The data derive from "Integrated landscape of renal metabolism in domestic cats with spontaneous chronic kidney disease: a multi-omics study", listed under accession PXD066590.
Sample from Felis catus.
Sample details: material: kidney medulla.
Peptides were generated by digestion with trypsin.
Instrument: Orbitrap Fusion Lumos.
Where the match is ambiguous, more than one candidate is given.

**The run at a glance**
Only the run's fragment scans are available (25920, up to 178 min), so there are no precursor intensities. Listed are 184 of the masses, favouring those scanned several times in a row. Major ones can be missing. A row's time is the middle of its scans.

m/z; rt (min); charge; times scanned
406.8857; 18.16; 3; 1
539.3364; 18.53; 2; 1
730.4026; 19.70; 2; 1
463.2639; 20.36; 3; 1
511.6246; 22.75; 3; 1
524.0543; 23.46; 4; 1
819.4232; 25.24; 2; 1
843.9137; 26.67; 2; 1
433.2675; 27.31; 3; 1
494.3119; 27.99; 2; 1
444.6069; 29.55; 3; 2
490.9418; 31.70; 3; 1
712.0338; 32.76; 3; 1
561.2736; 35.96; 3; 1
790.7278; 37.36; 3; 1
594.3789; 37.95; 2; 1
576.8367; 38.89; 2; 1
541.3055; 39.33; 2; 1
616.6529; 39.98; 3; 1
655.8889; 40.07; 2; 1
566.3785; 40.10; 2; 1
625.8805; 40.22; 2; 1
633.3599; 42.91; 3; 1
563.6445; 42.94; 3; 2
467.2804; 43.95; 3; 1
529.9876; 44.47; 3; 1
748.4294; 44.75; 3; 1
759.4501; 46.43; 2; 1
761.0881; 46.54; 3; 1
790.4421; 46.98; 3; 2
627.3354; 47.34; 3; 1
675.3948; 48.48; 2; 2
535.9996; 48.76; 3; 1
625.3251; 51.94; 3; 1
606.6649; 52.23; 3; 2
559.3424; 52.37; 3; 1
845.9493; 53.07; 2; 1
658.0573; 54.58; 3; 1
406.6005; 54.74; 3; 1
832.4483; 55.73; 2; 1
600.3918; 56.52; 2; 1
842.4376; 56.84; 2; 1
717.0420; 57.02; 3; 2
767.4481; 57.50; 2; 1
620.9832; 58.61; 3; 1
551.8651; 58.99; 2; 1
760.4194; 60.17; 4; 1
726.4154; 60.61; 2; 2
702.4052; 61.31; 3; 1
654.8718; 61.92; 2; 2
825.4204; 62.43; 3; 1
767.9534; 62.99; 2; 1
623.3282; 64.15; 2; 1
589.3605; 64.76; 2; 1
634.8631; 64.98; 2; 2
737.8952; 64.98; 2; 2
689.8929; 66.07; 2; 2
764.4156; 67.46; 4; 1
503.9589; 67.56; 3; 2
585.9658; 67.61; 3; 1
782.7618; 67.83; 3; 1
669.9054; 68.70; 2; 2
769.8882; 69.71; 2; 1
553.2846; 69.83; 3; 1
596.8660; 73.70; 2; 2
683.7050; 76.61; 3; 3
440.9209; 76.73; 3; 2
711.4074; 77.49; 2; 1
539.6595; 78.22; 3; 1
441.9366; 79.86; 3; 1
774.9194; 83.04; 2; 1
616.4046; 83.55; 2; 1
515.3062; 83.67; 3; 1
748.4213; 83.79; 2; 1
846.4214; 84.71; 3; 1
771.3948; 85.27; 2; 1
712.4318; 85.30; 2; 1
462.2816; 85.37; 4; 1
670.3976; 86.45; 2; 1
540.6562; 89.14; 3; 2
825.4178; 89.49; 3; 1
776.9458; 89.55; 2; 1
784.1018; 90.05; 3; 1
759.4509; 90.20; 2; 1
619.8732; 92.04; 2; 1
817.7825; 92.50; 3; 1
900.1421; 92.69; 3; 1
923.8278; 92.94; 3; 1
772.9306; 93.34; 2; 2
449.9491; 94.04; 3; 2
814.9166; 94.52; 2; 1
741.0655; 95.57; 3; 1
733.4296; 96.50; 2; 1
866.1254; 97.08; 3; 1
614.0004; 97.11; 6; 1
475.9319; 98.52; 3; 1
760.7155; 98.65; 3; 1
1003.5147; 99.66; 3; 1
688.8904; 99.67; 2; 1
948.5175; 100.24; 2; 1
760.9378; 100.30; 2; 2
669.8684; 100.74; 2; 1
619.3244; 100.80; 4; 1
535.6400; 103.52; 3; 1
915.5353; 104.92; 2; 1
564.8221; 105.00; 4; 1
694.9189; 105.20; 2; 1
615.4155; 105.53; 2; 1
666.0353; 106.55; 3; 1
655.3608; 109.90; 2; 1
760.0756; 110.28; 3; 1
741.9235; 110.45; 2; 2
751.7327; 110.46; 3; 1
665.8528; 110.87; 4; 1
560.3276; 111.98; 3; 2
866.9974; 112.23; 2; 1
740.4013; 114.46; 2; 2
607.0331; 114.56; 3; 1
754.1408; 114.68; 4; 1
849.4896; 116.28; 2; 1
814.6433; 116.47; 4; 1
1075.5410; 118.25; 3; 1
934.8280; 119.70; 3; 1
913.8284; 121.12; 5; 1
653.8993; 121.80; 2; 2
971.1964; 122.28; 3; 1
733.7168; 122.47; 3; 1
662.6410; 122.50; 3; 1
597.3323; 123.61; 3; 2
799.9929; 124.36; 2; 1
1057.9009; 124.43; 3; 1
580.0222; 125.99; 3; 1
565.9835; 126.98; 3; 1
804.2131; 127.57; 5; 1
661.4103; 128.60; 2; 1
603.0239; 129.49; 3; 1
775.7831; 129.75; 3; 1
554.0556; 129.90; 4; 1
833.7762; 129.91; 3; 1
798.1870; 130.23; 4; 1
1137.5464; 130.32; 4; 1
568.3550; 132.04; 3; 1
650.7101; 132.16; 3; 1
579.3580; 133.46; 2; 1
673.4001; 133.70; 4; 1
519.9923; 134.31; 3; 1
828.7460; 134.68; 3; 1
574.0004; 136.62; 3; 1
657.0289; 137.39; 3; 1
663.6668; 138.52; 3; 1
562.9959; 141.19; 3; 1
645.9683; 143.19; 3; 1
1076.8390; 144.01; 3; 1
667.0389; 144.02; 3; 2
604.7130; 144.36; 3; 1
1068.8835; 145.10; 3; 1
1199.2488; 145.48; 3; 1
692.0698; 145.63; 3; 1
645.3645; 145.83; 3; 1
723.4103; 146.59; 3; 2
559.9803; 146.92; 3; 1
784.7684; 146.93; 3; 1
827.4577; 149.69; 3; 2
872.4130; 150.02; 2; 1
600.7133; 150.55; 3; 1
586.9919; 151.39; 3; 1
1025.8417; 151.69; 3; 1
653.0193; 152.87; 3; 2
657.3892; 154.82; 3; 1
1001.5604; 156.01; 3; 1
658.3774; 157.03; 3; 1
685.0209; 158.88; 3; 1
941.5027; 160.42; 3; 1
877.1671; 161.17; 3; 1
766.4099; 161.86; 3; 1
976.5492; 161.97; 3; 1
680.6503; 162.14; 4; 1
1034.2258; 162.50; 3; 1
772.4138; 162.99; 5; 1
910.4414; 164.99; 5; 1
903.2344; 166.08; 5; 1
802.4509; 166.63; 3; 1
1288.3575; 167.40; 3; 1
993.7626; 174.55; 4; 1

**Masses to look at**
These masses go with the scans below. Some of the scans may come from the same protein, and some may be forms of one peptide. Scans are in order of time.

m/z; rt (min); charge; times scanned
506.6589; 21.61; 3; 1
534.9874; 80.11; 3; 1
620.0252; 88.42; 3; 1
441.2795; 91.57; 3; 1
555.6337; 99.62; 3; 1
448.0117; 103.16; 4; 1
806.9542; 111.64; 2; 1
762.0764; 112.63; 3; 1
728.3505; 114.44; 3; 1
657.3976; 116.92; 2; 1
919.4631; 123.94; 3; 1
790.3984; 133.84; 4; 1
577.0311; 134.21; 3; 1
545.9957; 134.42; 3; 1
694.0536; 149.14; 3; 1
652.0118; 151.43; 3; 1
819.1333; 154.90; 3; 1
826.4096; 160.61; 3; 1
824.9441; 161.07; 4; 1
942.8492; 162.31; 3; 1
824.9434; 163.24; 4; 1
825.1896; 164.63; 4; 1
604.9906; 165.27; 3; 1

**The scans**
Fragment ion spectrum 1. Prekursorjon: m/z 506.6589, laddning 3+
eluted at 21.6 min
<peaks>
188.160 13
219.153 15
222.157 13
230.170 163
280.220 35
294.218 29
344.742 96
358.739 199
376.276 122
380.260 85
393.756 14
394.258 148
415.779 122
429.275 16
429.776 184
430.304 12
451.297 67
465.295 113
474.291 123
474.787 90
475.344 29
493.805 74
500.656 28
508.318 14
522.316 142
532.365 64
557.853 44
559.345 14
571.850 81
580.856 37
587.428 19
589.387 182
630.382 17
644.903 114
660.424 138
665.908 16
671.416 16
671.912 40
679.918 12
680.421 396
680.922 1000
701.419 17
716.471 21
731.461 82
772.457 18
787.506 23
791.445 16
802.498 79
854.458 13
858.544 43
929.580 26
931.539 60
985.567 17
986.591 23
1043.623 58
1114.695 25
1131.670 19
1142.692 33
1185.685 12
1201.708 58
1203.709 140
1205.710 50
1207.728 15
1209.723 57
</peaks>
Assignments: 230.170: cleaved tag, 294.218: b1++, 358.739: b2++, 376.276: y1, 394.258: b3++, 429.776: b4++, 465.295: b5++, 475.344: y2, 493.805: b6++, 500.656: prec-H2O+++, 522.316: b7++, 532.365: y3, 571.850: b8++, 587.428: b1, 589.387: y4, 660.424: y5, 716.471: b2, 731.461: y6, 787.506: b3, 802.498: y7, 858.544: b4, 929.580: b5, 931.539: y8, 1043.623: b7, 1114.695: a8, 1142.692: b8
Sequences that fit:
1) (tmt)-K(tmt)EAAAGGVK(tmt), probability 99%

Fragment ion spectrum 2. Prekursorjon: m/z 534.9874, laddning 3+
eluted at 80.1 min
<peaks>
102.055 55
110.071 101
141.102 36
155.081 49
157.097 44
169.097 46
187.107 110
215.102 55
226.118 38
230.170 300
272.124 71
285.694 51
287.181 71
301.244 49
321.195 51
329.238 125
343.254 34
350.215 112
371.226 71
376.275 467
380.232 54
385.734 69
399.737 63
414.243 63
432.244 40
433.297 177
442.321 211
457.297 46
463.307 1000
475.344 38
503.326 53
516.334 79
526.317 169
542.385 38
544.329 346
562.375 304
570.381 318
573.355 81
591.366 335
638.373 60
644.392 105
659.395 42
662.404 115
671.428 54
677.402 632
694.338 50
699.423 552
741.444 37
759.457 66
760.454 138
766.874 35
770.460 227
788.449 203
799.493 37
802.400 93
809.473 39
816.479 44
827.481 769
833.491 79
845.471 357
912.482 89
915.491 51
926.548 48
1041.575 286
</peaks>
Assignments: 102.055: immonium E, 157.097: int(GV), 169.097: int(VS-H2O), 187.107: int(VS), 215.102: int(VD), 230.170: cleaved tag, 272.124: int(GVD), 301.244: a1, 329.238: b1, 376.275: y1, 442.321: b2, 463.307: y2, 542.385: a3, 562.375: y3, 570.381: b3, 659.395: y4-H2O, 671.428: a4, 677.402: y4, 699.423: b4, 770.460: b5, 809.473: b6-H2O, 827.481: b6, 833.491: y6, 926.548: b7, 1041.575: b8
Sequences that fit:
1) (tmt)-VLQEAGVDVSK(tmt), probability 99%

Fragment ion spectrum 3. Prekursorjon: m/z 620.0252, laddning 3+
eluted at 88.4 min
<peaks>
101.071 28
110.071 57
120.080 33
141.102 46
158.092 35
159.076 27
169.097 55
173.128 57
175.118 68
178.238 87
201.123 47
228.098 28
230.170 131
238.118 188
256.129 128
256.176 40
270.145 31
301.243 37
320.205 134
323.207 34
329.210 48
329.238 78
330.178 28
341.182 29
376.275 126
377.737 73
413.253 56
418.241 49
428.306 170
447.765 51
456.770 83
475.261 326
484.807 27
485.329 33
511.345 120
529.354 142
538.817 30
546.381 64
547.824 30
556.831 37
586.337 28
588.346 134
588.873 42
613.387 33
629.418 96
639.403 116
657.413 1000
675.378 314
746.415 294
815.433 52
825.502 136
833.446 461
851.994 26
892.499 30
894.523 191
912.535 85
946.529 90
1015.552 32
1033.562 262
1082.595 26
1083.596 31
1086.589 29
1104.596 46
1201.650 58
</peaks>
Assignments: 101.071: immonium Q, 141.102: int(PA-CO), 158.092: y1-NH3, 159.076: int(AS), 169.097: int(PA), 173.128: int(VT-CO), 175.118: y1, 201.123: int(VT), 230.170: cleaved tag, 238.118: int(PAS-H2O), 256.129: int(PAS), 301.243: a1, 329.238: b1, 330.178: y3-NH3, 418.241: y4, 428.306: b2, 475.261: y5, 511.345: b3-H2O, 529.354: b3, 588.346: y6, 629.418: a4, 639.403: b4-H2O, 657.413: b4, 675.378: y7, 746.415: y8, 815.433: y9-H2O, 825.502: b6, 833.446: y9, 894.523: b7-H2O, 912.535: b7, 946.529: y10, 1015.552: y11-H2O, 1033.562: y11, 1086.589: y12-H2O, 1104.596: y12, 1201.650: y13
Sequences that fit:
1) (tmt)-VVTQPASLSASLGATAR, probability 99%

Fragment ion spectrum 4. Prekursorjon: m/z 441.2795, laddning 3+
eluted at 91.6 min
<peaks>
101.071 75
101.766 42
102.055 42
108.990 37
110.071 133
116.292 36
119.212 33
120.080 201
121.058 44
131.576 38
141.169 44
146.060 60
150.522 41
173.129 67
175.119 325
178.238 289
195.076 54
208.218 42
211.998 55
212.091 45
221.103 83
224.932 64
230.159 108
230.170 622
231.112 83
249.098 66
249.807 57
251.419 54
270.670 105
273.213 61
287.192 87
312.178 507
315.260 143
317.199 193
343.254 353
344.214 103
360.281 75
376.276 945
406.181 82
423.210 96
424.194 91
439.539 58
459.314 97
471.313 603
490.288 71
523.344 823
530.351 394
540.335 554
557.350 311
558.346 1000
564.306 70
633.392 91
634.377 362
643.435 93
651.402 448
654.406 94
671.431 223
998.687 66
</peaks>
Assignments: 101.071: immonium Q, 120.080: immonium F, 230.170: cleaved tag, 315.260: a1, 343.254: b1, 376.276: y1, 471.313: b2, 490.288: y6++, 523.344: y2, 530.351: a3, 540.335: b3-H2O, 558.346: b3, 633.392: y3-H2O, 634.377: y3-NH3, 643.435: a4, 651.402: y3, 654.406: b4-NH3, 671.431: b4
Sequences that fit:
1) (tmt)-LQSIQFK(tmt), probability 98%

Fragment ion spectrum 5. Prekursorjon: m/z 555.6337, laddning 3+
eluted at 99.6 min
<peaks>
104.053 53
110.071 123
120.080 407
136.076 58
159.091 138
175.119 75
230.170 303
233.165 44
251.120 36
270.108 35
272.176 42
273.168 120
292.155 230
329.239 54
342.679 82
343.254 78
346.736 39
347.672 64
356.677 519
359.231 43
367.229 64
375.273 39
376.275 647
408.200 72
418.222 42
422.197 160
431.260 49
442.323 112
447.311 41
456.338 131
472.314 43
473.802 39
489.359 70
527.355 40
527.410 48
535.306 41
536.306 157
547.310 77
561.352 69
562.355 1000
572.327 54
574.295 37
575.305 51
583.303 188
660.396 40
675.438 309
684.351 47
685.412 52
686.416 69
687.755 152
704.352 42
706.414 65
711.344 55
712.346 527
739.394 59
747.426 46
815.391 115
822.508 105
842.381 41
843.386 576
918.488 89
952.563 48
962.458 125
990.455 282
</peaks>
Assignments: 104.053: immonium M, 110.071: immonium H, 120.080: immonium F, 159.091: immonium W, 230.170: cleaved tag, 273.168: y2-NH3++, 292.155: b3++, 347.672: b4-H2O++, 356.677: b4++, 367.229: b1, 376.275: y1, 422.197: b5++, 562.355: y2, 583.303: b3, 675.438: y3, 684.351: a4, 712.346: b4, 815.391: a5, 822.508: y4, 843.386: b5, 962.458: a6, 990.455: b6
Sequences that fit:
1) (tmt)-HTDEMFLWK(tmt), probability 99%

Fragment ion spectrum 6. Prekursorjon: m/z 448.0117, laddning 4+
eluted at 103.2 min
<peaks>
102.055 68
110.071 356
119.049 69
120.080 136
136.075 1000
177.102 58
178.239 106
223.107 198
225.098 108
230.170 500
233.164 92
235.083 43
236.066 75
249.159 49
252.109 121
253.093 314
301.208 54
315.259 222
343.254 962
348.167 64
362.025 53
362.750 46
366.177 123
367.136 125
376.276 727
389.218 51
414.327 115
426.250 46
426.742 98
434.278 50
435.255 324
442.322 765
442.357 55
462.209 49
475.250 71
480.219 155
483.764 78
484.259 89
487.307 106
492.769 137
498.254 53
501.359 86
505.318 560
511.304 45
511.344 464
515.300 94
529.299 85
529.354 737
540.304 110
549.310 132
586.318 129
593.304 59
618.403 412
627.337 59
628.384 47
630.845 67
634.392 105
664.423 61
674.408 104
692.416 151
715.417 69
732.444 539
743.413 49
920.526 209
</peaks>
Assignments: 102.055: immonium E, 110.071: immonium H, 136.075: immonium Y, 225.098: int(DH-CO), 230.170: cleaved tag, 252.109: int(HN), 253.093: int(DH), 315.259: a1, 343.254: b1, 366.177: int(LDH), 367.136: int(DHN), 376.276: y1, 414.327: a2, 426.250: y5-H2O++, 426.742: y5-NH3++, 435.255: y5++, 442.322: b2, 480.219: int(LDHN), 483.764: y6-H2O++, 484.259: y6-NH3++, 487.307: y2-H2O, 492.769: y6++, 501.359: a3, 505.318: y2, 511.344: b3-H2O, 529.299: b7++, 529.354: b3, 540.304: y7-H2O++, 549.310: y7++, 586.318: b8++, 618.403: y3, 630.845: y8++, 664.423: a4, 674.408: b4-H2O, 692.416: b4, 715.417: y4-NH3, 732.444: y4, 920.526: b6
Sequences that fit:
1) (tmt)-LVSYLDHNLEK(tmt), probability 99%

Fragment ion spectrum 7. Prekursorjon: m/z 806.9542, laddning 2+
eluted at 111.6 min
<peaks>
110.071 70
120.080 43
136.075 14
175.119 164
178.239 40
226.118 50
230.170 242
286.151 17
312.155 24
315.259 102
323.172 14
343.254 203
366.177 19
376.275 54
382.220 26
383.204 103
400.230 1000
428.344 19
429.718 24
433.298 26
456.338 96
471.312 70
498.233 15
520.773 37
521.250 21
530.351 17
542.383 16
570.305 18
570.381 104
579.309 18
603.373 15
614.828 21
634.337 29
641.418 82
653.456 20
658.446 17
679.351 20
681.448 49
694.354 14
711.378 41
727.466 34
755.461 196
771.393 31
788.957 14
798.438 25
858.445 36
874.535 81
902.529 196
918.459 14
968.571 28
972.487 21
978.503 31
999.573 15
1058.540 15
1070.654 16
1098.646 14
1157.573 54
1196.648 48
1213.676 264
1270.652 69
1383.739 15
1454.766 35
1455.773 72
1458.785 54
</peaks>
Assignments: 120.080: immonium F, 175.119: y1, 226.118: int(PQ), 230.170: cleaved tag, 286.151: y2-NH3, 312.155: int(PVD), 315.259: a1, 343.254: b1, 382.220: y3-H2O, 383.204: y3-NH3, 400.230: y3, 428.344: a2, 456.338: b2, 498.233: y4-NH3, 542.383: a3, 570.381: b3, 641.418: b4, 694.354: y6-NH3, 711.378: y6, 727.466: a5, 755.461: b5, 798.438: prec-NH3++, 858.445: y7, 874.535: a6, 902.529: b6, 972.487: y8, 999.573: b7, 1070.654: a8, 1098.646: b8, 1157.573: y10, 1196.648: b9-NH3, 1213.676: b9, 1270.652: y11
Sequences that fit:
1) (tmt)-LINANFPVDPQR, probability 99%

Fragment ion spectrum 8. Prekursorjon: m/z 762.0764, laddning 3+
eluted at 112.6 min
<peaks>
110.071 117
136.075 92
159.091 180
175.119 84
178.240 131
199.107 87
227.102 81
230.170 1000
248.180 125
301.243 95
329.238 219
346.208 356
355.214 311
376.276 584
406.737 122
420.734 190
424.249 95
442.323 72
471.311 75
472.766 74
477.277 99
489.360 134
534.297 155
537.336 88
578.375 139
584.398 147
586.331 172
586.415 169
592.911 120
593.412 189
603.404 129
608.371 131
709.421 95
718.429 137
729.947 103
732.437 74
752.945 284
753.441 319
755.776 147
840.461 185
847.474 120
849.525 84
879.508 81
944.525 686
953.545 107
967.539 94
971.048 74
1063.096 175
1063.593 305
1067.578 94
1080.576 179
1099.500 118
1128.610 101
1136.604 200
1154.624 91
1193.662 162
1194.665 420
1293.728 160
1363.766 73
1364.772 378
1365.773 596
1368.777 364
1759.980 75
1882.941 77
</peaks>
Assignments: 110.071: immonium H, 159.091: immonium W, 230.170: cleaved tag, 346.208: b5-H2O++, 355.214: b5++, 376.276: y1, 420.734: b6++, 424.249: b2, 472.766: y6++, 477.277: b7++, 489.360: y2, 534.297: b8++, 537.336: b3, 603.404: y3, 608.371: b4, 709.421: b5, 718.429: y4, 840.461: b6, 847.474: y5, 944.525: y6, 953.545: b7, 1067.578: b8, 1136.604: b9-H2O, 1154.624: b9
Sequences that fit:
1) (tmt)-GHLATMLNSWPEDNIK(tmt), probability 99%

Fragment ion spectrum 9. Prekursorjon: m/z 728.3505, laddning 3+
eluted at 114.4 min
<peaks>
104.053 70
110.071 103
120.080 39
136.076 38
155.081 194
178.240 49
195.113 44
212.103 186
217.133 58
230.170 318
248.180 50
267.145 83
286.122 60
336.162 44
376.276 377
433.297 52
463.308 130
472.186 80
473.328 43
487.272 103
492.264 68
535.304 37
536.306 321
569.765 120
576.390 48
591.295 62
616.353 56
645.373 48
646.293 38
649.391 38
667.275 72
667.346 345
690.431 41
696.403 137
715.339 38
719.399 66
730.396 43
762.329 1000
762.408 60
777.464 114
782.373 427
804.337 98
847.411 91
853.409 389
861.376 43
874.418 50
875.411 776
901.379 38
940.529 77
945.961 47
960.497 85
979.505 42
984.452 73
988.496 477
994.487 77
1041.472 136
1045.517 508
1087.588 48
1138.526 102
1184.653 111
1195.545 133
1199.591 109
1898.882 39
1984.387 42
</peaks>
Assignments: 104.053: immonium M, 155.081: int(GP), 212.103: int(GPG), 230.170: cleaved tag, 286.122: int(PGM), 376.276: y1, 472.186: int(PGMAD), 487.272: b2, 536.306: y2, 569.765: y8++, 667.346: y3, 762.329: b4, 782.373: y4, 847.411: a5, 853.409: y5, 875.411: b5, 960.497: a6, 984.452: y6, 988.496: b6, 1041.472: y7, 1045.517: b7, 1138.526: y8, 1195.545: y9, 1199.591: b9
Sequences that fit:
1) (tmt)-EQC(cam)DLLGPGMADMC(cam)K(tmt), probability 99%

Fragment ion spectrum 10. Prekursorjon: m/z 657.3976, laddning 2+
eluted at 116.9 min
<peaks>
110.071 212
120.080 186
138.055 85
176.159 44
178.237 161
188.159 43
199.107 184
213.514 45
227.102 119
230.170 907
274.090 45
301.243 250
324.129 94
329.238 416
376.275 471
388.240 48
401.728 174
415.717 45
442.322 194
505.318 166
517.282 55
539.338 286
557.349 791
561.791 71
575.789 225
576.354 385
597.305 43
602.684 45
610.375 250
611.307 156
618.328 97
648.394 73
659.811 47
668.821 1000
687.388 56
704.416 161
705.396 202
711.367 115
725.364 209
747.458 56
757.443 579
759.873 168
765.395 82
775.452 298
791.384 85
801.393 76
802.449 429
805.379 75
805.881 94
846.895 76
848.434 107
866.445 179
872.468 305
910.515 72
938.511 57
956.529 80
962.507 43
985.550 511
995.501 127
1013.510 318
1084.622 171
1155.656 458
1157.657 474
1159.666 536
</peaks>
Assignments: 120.080: immonium F, 230.170: cleaved tag, 301.243: a1, 329.238: b1, 376.275: y1, 442.322: b2, 539.338: y2, 557.349: b3, 610.375: y3, 648.394: prec-H2O++, 704.416: b4, 747.458: a5, 757.443: y4, 775.452: b5, 872.468: y5, 910.515: a6, 938.511: b6, 985.550: y6
Sequences that fit:
1) (tmt)-VLDFAYK(tmt), probability 99%

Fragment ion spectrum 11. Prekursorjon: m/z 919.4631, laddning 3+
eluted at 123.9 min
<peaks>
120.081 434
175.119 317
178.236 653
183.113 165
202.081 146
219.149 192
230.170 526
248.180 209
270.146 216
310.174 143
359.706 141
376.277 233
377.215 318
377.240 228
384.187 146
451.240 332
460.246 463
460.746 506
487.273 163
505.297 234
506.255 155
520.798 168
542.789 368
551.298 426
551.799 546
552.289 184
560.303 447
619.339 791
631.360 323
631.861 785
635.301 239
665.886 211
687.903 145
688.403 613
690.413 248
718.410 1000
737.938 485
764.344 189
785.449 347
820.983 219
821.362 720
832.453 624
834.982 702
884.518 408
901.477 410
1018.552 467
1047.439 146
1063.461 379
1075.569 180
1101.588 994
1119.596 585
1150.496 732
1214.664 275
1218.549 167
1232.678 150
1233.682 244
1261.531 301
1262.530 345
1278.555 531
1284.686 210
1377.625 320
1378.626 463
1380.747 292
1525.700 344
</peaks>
Assignments: 120.081: immonium F, 175.119: y1, 202.081: int(NS), 230.170: cleaved tag, 377.215: y3, 377.240: b1, 505.297: b2, 506.255: y4, 619.339: b3, 635.301: y5, 690.413: a4, 718.410: b4, 764.344: y6, 821.362: y7, 832.453: b5, 901.477: b6-H2O, 1018.552: b7, 1063.461: y9, 1101.588: b8-H2O, 1119.596: b8, 1150.496: y10, 1214.664: b9-H2O, 1232.678: b9, 1261.531: y11-NH3, 1262.530: y11-NH3 13C, 1278.555: y11, 1377.625: y12, 1378.626: y12 13C
Sequences that fit:
1) (tmt)-FQNVNSVTIFVQSNQGEEETTR, probability 99%

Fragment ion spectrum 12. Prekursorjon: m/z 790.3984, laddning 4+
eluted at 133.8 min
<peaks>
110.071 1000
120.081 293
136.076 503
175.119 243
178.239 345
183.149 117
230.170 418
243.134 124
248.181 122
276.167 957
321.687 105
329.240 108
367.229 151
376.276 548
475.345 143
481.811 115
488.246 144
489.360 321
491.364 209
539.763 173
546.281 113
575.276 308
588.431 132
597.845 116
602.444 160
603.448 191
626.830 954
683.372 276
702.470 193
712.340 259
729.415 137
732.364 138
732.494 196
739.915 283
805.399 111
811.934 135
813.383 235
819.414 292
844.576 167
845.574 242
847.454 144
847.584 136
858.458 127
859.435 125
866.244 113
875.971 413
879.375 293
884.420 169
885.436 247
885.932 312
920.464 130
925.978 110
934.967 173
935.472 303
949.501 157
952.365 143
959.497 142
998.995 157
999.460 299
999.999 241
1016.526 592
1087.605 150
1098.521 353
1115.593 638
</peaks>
Assignments: 110.071: immonium H, 120.081: immonium F, 136.076: immonium Y, 175.119: y1, 230.170: cleaved tag, 276.167: y2, 488.246: y4, 575.276: y5, 626.830: b9++, 683.372: b10++, 712.340: y6, 729.415: b4, 739.915: b11++, 811.934: b13++, 813.383: y7, 847.454: b14++, 858.458: b5, 875.971: b15++, 884.420: y8, 949.501: b16++, 959.497: b6, 999.460: y9, 1016.526: b7, 1087.605: a8, 1098.521: y10, 1115.593: b8
Sequences that fit:
1) (tmt)-WLAEETGVHIISGAGFYVDATHSPDTR, probability 99%

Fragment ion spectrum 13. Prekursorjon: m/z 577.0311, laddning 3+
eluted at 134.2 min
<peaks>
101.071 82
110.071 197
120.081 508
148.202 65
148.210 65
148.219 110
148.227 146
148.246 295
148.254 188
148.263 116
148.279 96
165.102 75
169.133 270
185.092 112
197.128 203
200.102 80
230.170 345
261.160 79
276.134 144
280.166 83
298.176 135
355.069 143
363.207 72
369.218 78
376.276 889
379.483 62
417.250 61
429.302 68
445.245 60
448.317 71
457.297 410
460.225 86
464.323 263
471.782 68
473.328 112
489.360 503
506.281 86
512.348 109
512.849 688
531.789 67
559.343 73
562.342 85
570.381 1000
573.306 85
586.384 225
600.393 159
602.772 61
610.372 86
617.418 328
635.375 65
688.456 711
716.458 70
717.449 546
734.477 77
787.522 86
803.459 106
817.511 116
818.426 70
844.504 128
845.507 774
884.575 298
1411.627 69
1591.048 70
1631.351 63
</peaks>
Assignments: 101.071: immonium Q, 120.081: immonium F, 169.133: int(PV-CO), 197.128: int(PV), 200.102: int(AQ), 230.170: cleaved tag, 261.160: int(LF), 276.134: int(FQ), 376.276: y1, 429.302: a2, 457.297: b2, 489.360: y2, 570.381: b3, 600.393: y3-NH3, 617.418: y3, 688.456: y4, 717.449: b4, 787.522: y5, 817.511: a5, 845.507: b5, 884.575: y6
Sequences that fit:
1) (tmt)-NLLFQPVAQLK(tmt), probability 99%

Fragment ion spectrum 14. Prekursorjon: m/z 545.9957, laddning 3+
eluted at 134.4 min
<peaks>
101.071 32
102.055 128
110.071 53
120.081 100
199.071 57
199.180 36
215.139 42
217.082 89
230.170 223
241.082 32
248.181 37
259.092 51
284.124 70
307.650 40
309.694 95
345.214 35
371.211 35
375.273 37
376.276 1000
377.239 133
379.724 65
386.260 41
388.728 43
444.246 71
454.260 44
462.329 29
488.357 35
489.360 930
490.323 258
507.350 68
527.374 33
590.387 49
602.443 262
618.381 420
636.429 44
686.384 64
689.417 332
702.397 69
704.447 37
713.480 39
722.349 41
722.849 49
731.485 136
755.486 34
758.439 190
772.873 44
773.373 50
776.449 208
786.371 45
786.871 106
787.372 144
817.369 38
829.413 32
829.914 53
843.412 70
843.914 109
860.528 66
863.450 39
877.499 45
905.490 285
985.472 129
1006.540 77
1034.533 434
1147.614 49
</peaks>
Assignments: 101.071: immonium Q, 102.055: immonium E, 120.081: immonium F, 199.071: int(SE-H2O), 217.082: int(SE), 230.170: cleaved tag, 241.082: int(EE-H2O), 259.092: int(EE), 376.276: y1, 377.239: b1, 462.329: a2, 489.360: y2, 490.323: b2, 590.387: a3, 602.443: y3, 618.381: b3, 689.417: b4, 713.480: y4-H2O, 731.485: y4, 758.439: b5-H2O, 776.449: b5, 860.528: y5, 877.499: a6, 905.490: b6, 1006.540: a7, 1034.533: b7, 1147.614: b8
Sequences that fit:
1) (tmt)-FLQASEELLK(tmt), probability 99%

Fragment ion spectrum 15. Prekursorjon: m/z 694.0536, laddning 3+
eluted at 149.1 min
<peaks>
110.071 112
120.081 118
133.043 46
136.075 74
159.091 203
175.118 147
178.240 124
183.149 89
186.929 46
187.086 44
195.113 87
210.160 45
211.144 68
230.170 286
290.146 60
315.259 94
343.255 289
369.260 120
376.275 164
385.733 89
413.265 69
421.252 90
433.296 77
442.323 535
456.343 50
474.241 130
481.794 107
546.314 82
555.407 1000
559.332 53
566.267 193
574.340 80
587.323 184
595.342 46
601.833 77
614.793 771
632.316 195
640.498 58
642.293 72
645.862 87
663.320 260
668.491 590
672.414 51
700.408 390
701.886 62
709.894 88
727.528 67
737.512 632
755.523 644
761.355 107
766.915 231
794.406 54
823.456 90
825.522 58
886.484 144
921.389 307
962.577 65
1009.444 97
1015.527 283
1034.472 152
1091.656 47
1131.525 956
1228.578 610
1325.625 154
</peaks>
Assignments: 133.043: immonium C(cam), 159.091: immonium W, 175.118: y1, 183.149: int(PL-CO), 195.113: int(PP), 211.144: int(PL), 230.170: cleaved tag, 315.259: a1, 343.255: b1, 442.323: b2, 555.407: b3, 566.267: y9++, 614.793: y10++, 632.316: y5, 640.498: a4, 642.293: int(PLC(cam)EAA), 663.320: y11++, 668.491: b4, 727.528: a5, 737.512: b5-H2O, 755.523: b5, 761.355: y6, 921.389: y7, 1034.472: y8, 1131.525: y9, 1228.578: y10, 1325.625: y11
Sequences that fit:
1) (tmt)-IVLISPPPLC(cam)EAAWER, probability 99%

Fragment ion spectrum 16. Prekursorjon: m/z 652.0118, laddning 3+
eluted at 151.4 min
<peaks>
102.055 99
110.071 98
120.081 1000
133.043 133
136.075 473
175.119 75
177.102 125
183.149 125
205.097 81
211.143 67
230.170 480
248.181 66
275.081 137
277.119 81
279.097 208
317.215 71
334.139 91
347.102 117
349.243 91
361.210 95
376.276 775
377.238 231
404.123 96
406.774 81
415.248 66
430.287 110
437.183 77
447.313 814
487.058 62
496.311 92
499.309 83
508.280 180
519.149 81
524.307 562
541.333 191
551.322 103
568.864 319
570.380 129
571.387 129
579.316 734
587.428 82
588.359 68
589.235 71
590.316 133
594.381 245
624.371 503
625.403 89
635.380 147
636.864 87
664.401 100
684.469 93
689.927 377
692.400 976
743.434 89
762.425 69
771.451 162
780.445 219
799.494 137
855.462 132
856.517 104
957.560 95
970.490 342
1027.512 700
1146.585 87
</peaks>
Assignments: 102.055: immonium E, 120.081: immonium F, 136.075: immonium Y, 177.102: int(GF-CO), 205.097: int(GF), 230.170: cleaved tag, 277.119: int(FE), 279.097: int(YD), 334.139: int(GFE), 361.210: b1, 376.276: y1, 430.287: y2-NH3, 447.313: y2, 508.280: b2, 551.322: a3, 579.316: b3, 594.381: y3, 664.401: a4, 692.400: b4, 780.445: y5, 855.462: b5, 970.490: b6, 1027.512: b7
Sequences that fit:
1) (tmt)-MFAIYDGFEGFAK(tmt), probability 99%

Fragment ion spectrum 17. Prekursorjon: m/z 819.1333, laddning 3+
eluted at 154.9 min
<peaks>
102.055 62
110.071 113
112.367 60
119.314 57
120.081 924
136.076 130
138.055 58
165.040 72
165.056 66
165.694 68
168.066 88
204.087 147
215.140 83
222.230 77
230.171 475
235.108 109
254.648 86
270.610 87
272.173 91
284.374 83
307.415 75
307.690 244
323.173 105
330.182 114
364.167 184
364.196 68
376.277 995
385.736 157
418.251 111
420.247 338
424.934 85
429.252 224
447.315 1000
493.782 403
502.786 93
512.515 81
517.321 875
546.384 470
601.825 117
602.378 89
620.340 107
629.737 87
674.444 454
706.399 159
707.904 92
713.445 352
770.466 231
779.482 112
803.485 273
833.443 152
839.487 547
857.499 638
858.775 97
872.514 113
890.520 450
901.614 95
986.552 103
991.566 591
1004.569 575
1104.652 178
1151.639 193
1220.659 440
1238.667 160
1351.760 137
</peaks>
Assignments: 102.055: immonium E, 120.081: immonium F, 215.140: int(LT), 230.171: cleaved tag, 235.108: int(SF), 376.277: y1, 418.251: b2, 447.315: y2, 517.321: b3, 546.384: y3, 674.444: y4, 713.445: b5, 770.466: b6, 803.485: y5, 839.487: b7-H2O, 857.499: b7, 872.514: y6-H2O, 890.520: y6, 986.552: b8-H2O, 991.566: y7, 1004.569: b8, 1104.652: y8, 1151.639: b9, 1220.659: b10-H2O, 1238.667: b10, 1351.760: b11
Sequences that fit:
1) (tmt)-TSVPVGSFFSLLTSEQVAK(tmt), probability 99%

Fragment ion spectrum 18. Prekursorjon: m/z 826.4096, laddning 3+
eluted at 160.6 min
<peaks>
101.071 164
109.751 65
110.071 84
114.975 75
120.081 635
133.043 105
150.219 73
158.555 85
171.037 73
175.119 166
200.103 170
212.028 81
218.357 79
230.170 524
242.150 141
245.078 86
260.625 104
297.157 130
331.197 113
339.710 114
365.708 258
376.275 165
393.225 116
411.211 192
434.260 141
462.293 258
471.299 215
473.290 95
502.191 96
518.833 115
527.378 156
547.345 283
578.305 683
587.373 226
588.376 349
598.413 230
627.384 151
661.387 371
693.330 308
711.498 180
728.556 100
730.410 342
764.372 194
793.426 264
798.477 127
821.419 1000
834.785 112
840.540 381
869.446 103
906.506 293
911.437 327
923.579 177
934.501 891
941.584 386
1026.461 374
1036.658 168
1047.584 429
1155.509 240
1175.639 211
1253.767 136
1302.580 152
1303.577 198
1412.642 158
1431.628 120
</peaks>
Assignments: 101.071: immonium Q, 120.081: immonium F, 133.043: immonium C(cam), 175.119: y1, 230.170: cleaved tag, 242.150: int(IQ), 245.078: int(ED), 393.225: y3, 434.260: b2, 547.345: b3, 578.305: y5, 661.387: b4, 693.330: y6, 764.372: y7, 793.426: a5, 821.419: b5, 906.506: a6, 911.437: y8, 934.501: b6, 1026.461: y9, 1047.584: b7, 1155.509: y10, 1175.639: b8, 1302.580: y11, 1303.577: y11 13C
Sequences that fit:
1) (tmt)-FGINC(cam)LIQFEDFAN(deam)ANAFR, probability 98%

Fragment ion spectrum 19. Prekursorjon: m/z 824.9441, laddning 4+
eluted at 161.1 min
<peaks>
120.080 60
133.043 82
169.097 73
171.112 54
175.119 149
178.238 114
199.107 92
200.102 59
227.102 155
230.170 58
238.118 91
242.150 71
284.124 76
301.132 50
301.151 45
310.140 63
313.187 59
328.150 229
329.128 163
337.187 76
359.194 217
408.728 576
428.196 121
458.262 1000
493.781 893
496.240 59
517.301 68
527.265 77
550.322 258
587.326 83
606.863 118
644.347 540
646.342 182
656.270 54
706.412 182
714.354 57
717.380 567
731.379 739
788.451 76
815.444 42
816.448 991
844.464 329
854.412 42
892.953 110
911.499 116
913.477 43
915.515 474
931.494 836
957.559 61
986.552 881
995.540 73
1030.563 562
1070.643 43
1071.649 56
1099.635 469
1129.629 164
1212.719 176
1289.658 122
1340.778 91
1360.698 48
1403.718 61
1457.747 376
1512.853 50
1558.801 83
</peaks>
Assignments: 133.043: immonium C(cam), 169.097: int(PA), 171.112: int(AV), 175.119: y1, 199.107: int(TP), 200.102: int(QA), 227.102: int(PE), 230.170: cleaved tag, 242.150: int(LQ), 301.151: int(QAT), 310.140: int(TPE-H2O), 313.187: int(LQA), 328.150: int(TPE), 329.128: int(PAC(cam)), 428.196: int(PAC(cam)V), 496.240: int(PETPA), 517.301: b3, 527.265: int(PAC(cam)VV), 587.326: y5, 644.347: y6, 646.342: b4, 656.270: int(PETPAC(cam)), 714.354: y7-NH3, 717.380: b5, 731.379: y7, 788.451: a6, 816.448: b6, 844.464: y8, 892.953: y17++, 913.477: y9-H2O, 915.515: b7, 931.494: y9, 986.552: b8, 1030.563: y10, 1071.649: a9, 1099.635: b9, 1129.629: y11, 1212.719: b10, 1289.658: y12, 1340.778: b11, 1360.698: y13, 1457.747: y14, 1512.853: b13, 1558.801: y15
Sequences that fit:
1) (tmt)-MGVEAVVALLQATPETPAC(cam)VVSLSGNQAVR, probability 99%

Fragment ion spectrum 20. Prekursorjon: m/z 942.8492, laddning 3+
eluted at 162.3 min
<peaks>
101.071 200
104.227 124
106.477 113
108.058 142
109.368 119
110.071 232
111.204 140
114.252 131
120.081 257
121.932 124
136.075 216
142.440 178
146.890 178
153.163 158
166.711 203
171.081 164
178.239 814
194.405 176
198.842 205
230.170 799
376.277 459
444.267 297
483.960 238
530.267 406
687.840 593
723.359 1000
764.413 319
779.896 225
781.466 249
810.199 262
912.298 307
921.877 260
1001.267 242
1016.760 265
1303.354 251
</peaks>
Assignments: 101.071: immonium Q, 110.071: immonium H, 120.081: immonium F, 136.075: immonium Y, 230.170: cleaved tag, 376.277: y1, 444.267: b2, 530.267: b7++, 687.840: b10++, 723.359: b11++, 779.896: b12++, 781.466: y4
Sequences that fit:
1) (tmt)-VN(deam)HLYSDLSDALVIFQLYEK(tmt), probability 85%
2) other, probability 15%

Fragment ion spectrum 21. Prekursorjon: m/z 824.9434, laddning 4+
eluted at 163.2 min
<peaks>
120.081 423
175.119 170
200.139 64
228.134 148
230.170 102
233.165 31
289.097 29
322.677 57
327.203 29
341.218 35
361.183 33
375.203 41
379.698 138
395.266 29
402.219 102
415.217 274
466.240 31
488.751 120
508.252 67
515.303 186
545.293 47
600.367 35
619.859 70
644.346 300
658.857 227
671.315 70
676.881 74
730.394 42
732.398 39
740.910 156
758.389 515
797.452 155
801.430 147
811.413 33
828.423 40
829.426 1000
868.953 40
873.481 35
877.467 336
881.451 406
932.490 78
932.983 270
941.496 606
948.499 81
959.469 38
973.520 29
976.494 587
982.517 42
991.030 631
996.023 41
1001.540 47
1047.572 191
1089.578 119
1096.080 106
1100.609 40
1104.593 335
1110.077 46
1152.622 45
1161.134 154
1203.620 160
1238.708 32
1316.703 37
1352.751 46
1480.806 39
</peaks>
Assignments: 120.081: immonium F, 175.119: y1, 200.139: int(LN-CO), 228.134: int(LN), 230.170: cleaved tag, 289.097: int(QC(cam)), 327.203: int(NLV), 341.218: int(LNL), 361.183: y3, 375.203: int(FLN), 402.219: b2, 508.252: y4, 515.303: b3, 600.367: int(QNK(tmt)), 619.859: y8++, 644.346: b4, 671.315: y5, 676.881: y9++, 730.394: a5, 732.398: y10-NH3++, 740.910: y10++, 758.389: b5, 797.452: y11++, 801.430: a6, 811.413: b6-H2O, 829.426: b6, 868.953: y12-NH3++, 877.467: y12++, 881.451: y7, 932.490: y13-H2O++, 932.983: y13-NH3++, 941.496: y13++, 948.499: a7, 959.469: b7-NH3, 976.494: b7, 982.517: y14-NH3++, 991.030: y14++, 1047.572: y15++, 1089.578: b8, 1096.080: y16-NH3++, 1104.593: y16++, 1152.622: y17-NH3++, 1161.134: y17++, 1203.620: b9, 1238.708: y8, 1316.703: b10, 1352.751: y9, 1480.806: y10
Sequences that fit:
1) (tmt)-GDLENAFLNLVQC(cam)IQNK(tmt)PLYFADR, probability 99%

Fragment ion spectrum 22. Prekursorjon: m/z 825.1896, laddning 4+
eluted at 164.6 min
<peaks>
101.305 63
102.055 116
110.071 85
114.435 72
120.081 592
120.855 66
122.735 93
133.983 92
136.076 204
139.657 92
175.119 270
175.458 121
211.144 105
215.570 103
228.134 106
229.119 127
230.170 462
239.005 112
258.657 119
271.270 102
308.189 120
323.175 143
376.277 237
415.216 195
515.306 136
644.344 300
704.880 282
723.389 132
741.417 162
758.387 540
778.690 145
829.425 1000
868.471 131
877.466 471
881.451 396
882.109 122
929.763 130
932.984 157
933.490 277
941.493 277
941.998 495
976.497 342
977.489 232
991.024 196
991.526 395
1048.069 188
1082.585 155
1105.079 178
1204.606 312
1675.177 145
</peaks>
Against scan 21, the neutral mass is about 0.98 Da heavier. Shared peaks include that scan's b5, b6, b7, y1, y7, y12++, y13++ and y14++. Shifted by that mass, divided by the ion's charge: scan 21's b9 to 1204.606, y16++ to 1105.079.
Assignments: 102.055: immonium E, 120.081: immonium F, 136.076: immonium Y, 175.119: y1, 211.144: int(PL), 228.134: int(VQ), 229.119: int(DL), 230.170: cleaved tag, 515.306: b3, 644.344: b4, 758.387: b5, 829.425: b6, 877.466: y12++, 881.451: y7, 932.984: y13-NH3++, 933.490: y13-NH3++ 13C, 941.493: y13++, 941.998: y13++ 13C, 976.497: b7, 991.024: y14++, 991.526: y14++ 13C, 1105.079: y16++, 1204.606: b9
Sequences that fit:
1) (tmt)-GDLENAFLN(deam)LVQC(cam)IQNK(tmt)PLYFADR, probability 95%

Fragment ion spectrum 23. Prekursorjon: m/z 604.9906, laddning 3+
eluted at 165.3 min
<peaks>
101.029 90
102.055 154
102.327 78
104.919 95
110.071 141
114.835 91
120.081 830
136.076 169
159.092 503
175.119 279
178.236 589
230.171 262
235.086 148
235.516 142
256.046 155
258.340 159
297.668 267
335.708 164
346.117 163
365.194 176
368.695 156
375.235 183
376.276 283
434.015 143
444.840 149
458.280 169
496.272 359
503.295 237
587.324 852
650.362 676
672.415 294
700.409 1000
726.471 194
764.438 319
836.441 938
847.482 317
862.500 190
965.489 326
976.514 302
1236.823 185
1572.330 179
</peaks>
Assignments: 102.055: immonium E, 120.081: immonium F, 159.092: immonium W, 175.119: y1, 230.171: cleaved tag, 375.235: y3, 458.280: b2, 503.295: y4, 587.324: b3, 650.362: y5, 672.415: a4, 700.409: b4, 836.441: y6, 847.482: b5, 965.489: y7, 976.514: b6
Sequences that fit:
1) (tmt)-VEELFEWFQSIR with an M+1 precursor, probability 99%

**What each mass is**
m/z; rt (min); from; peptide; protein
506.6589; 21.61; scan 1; (tmt)-K(tmt)EAAAGGVK(tmt); BCAP31
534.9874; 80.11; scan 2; (tmt)-VLQEAGVDVSK(tmt); PTER
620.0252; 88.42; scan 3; (tmt)-VVTQPASLSASLGATAR; Ig lambda variable (A0A291NHA2)
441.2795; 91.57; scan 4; (tmt)-LQSIQFK(tmt); ACADS
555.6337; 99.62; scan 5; (tmt)-HTDEMFLWK(tmt); PPM1F
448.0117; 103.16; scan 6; (tmt)-LVSYLDHNLEK(tmt); PSAP
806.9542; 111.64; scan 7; (tmt)-LINANFPVDPQR; ESD
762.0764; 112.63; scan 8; (tmt)-GHLATMLNSWPEDNIK(tmt); ME3
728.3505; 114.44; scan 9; (tmt)-EQC(cam)DLLGPGMADMC(cam)K(tmt); PSAP
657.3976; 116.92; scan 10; (tmt)-VLDFAYK(tmt); ME3
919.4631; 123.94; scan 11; (tmt)-FQNVNSVTIFVQSNQGEEETTR; TXNL1
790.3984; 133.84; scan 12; (tmt)-WLAEETGVHIISGAGFYVDATHSPDTR; PTER
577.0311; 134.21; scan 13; (tmt)-NLLFQPVAQLK(tmt); PFKP
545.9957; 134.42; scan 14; (tmt)-FLQASEELLK(tmt); NME2
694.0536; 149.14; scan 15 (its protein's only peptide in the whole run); (tmt)-IVLISPPPLC(cam)EAAWER; IAH1 (rests on one peptide)
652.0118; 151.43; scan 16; (tmt)-MFAIYDGFEGFAK(tmt); PFKP
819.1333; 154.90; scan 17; (tmt)-TSVPVGSFFSLLTSEQVAK(tmt); ACAD10
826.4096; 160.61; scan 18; (tmt)-FGINC(cam)LIQFEDFAN(deam)ANAFR; ME3
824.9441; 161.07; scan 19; (tmt)-MGVEAVVALLQATPETPAC(cam)VVSLSGNQAVR; PFKP
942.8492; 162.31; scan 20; (tmt)-VN(deam)HLYSDLSDALVIFQLYEK(tmt); LCP1
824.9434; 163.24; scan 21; (tmt)-GDLENAFLNLVQC(cam)IQNK(tmt)PLYFADR; ANXA2
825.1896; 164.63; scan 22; (tmt)-GDLENAFLN(deam)LVQC(cam)IQNK(tmt)PLYFADR; ANXA2
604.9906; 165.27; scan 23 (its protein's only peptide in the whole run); (tmt)-VEELFEWFQSIR with an M+1 precursor; PLCG2 (rests on one peptide)

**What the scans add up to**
- Scans 2 and 12: 2 peptides of N-acetyltaurine hydrolase (PTER, A0ABI7YS32). These scans cover residues 127-153 and 230-240 of its 364 residues.
- Scans 6 and 9: 2 peptides of Prosaposin (PSAP, A0ABI7YHN0). These scans cover residues 275-289 and 462-472 of its 571 residues.
- Scans 8, 10 and 18: 3 peptides of Malic enzyme (ME3, A0ABI7YKI8). These scans cover residues 264-279, 369-387 and 650-656 of its 702 residues.
- Scans 13, 16 and 19: 3 peptides of ATP-dependent 6-phosphofructokinase (PFKP, A0ABI7YTJ9). These scans cover residues 457-486, 575-587 and 909-919 of its 973 residues.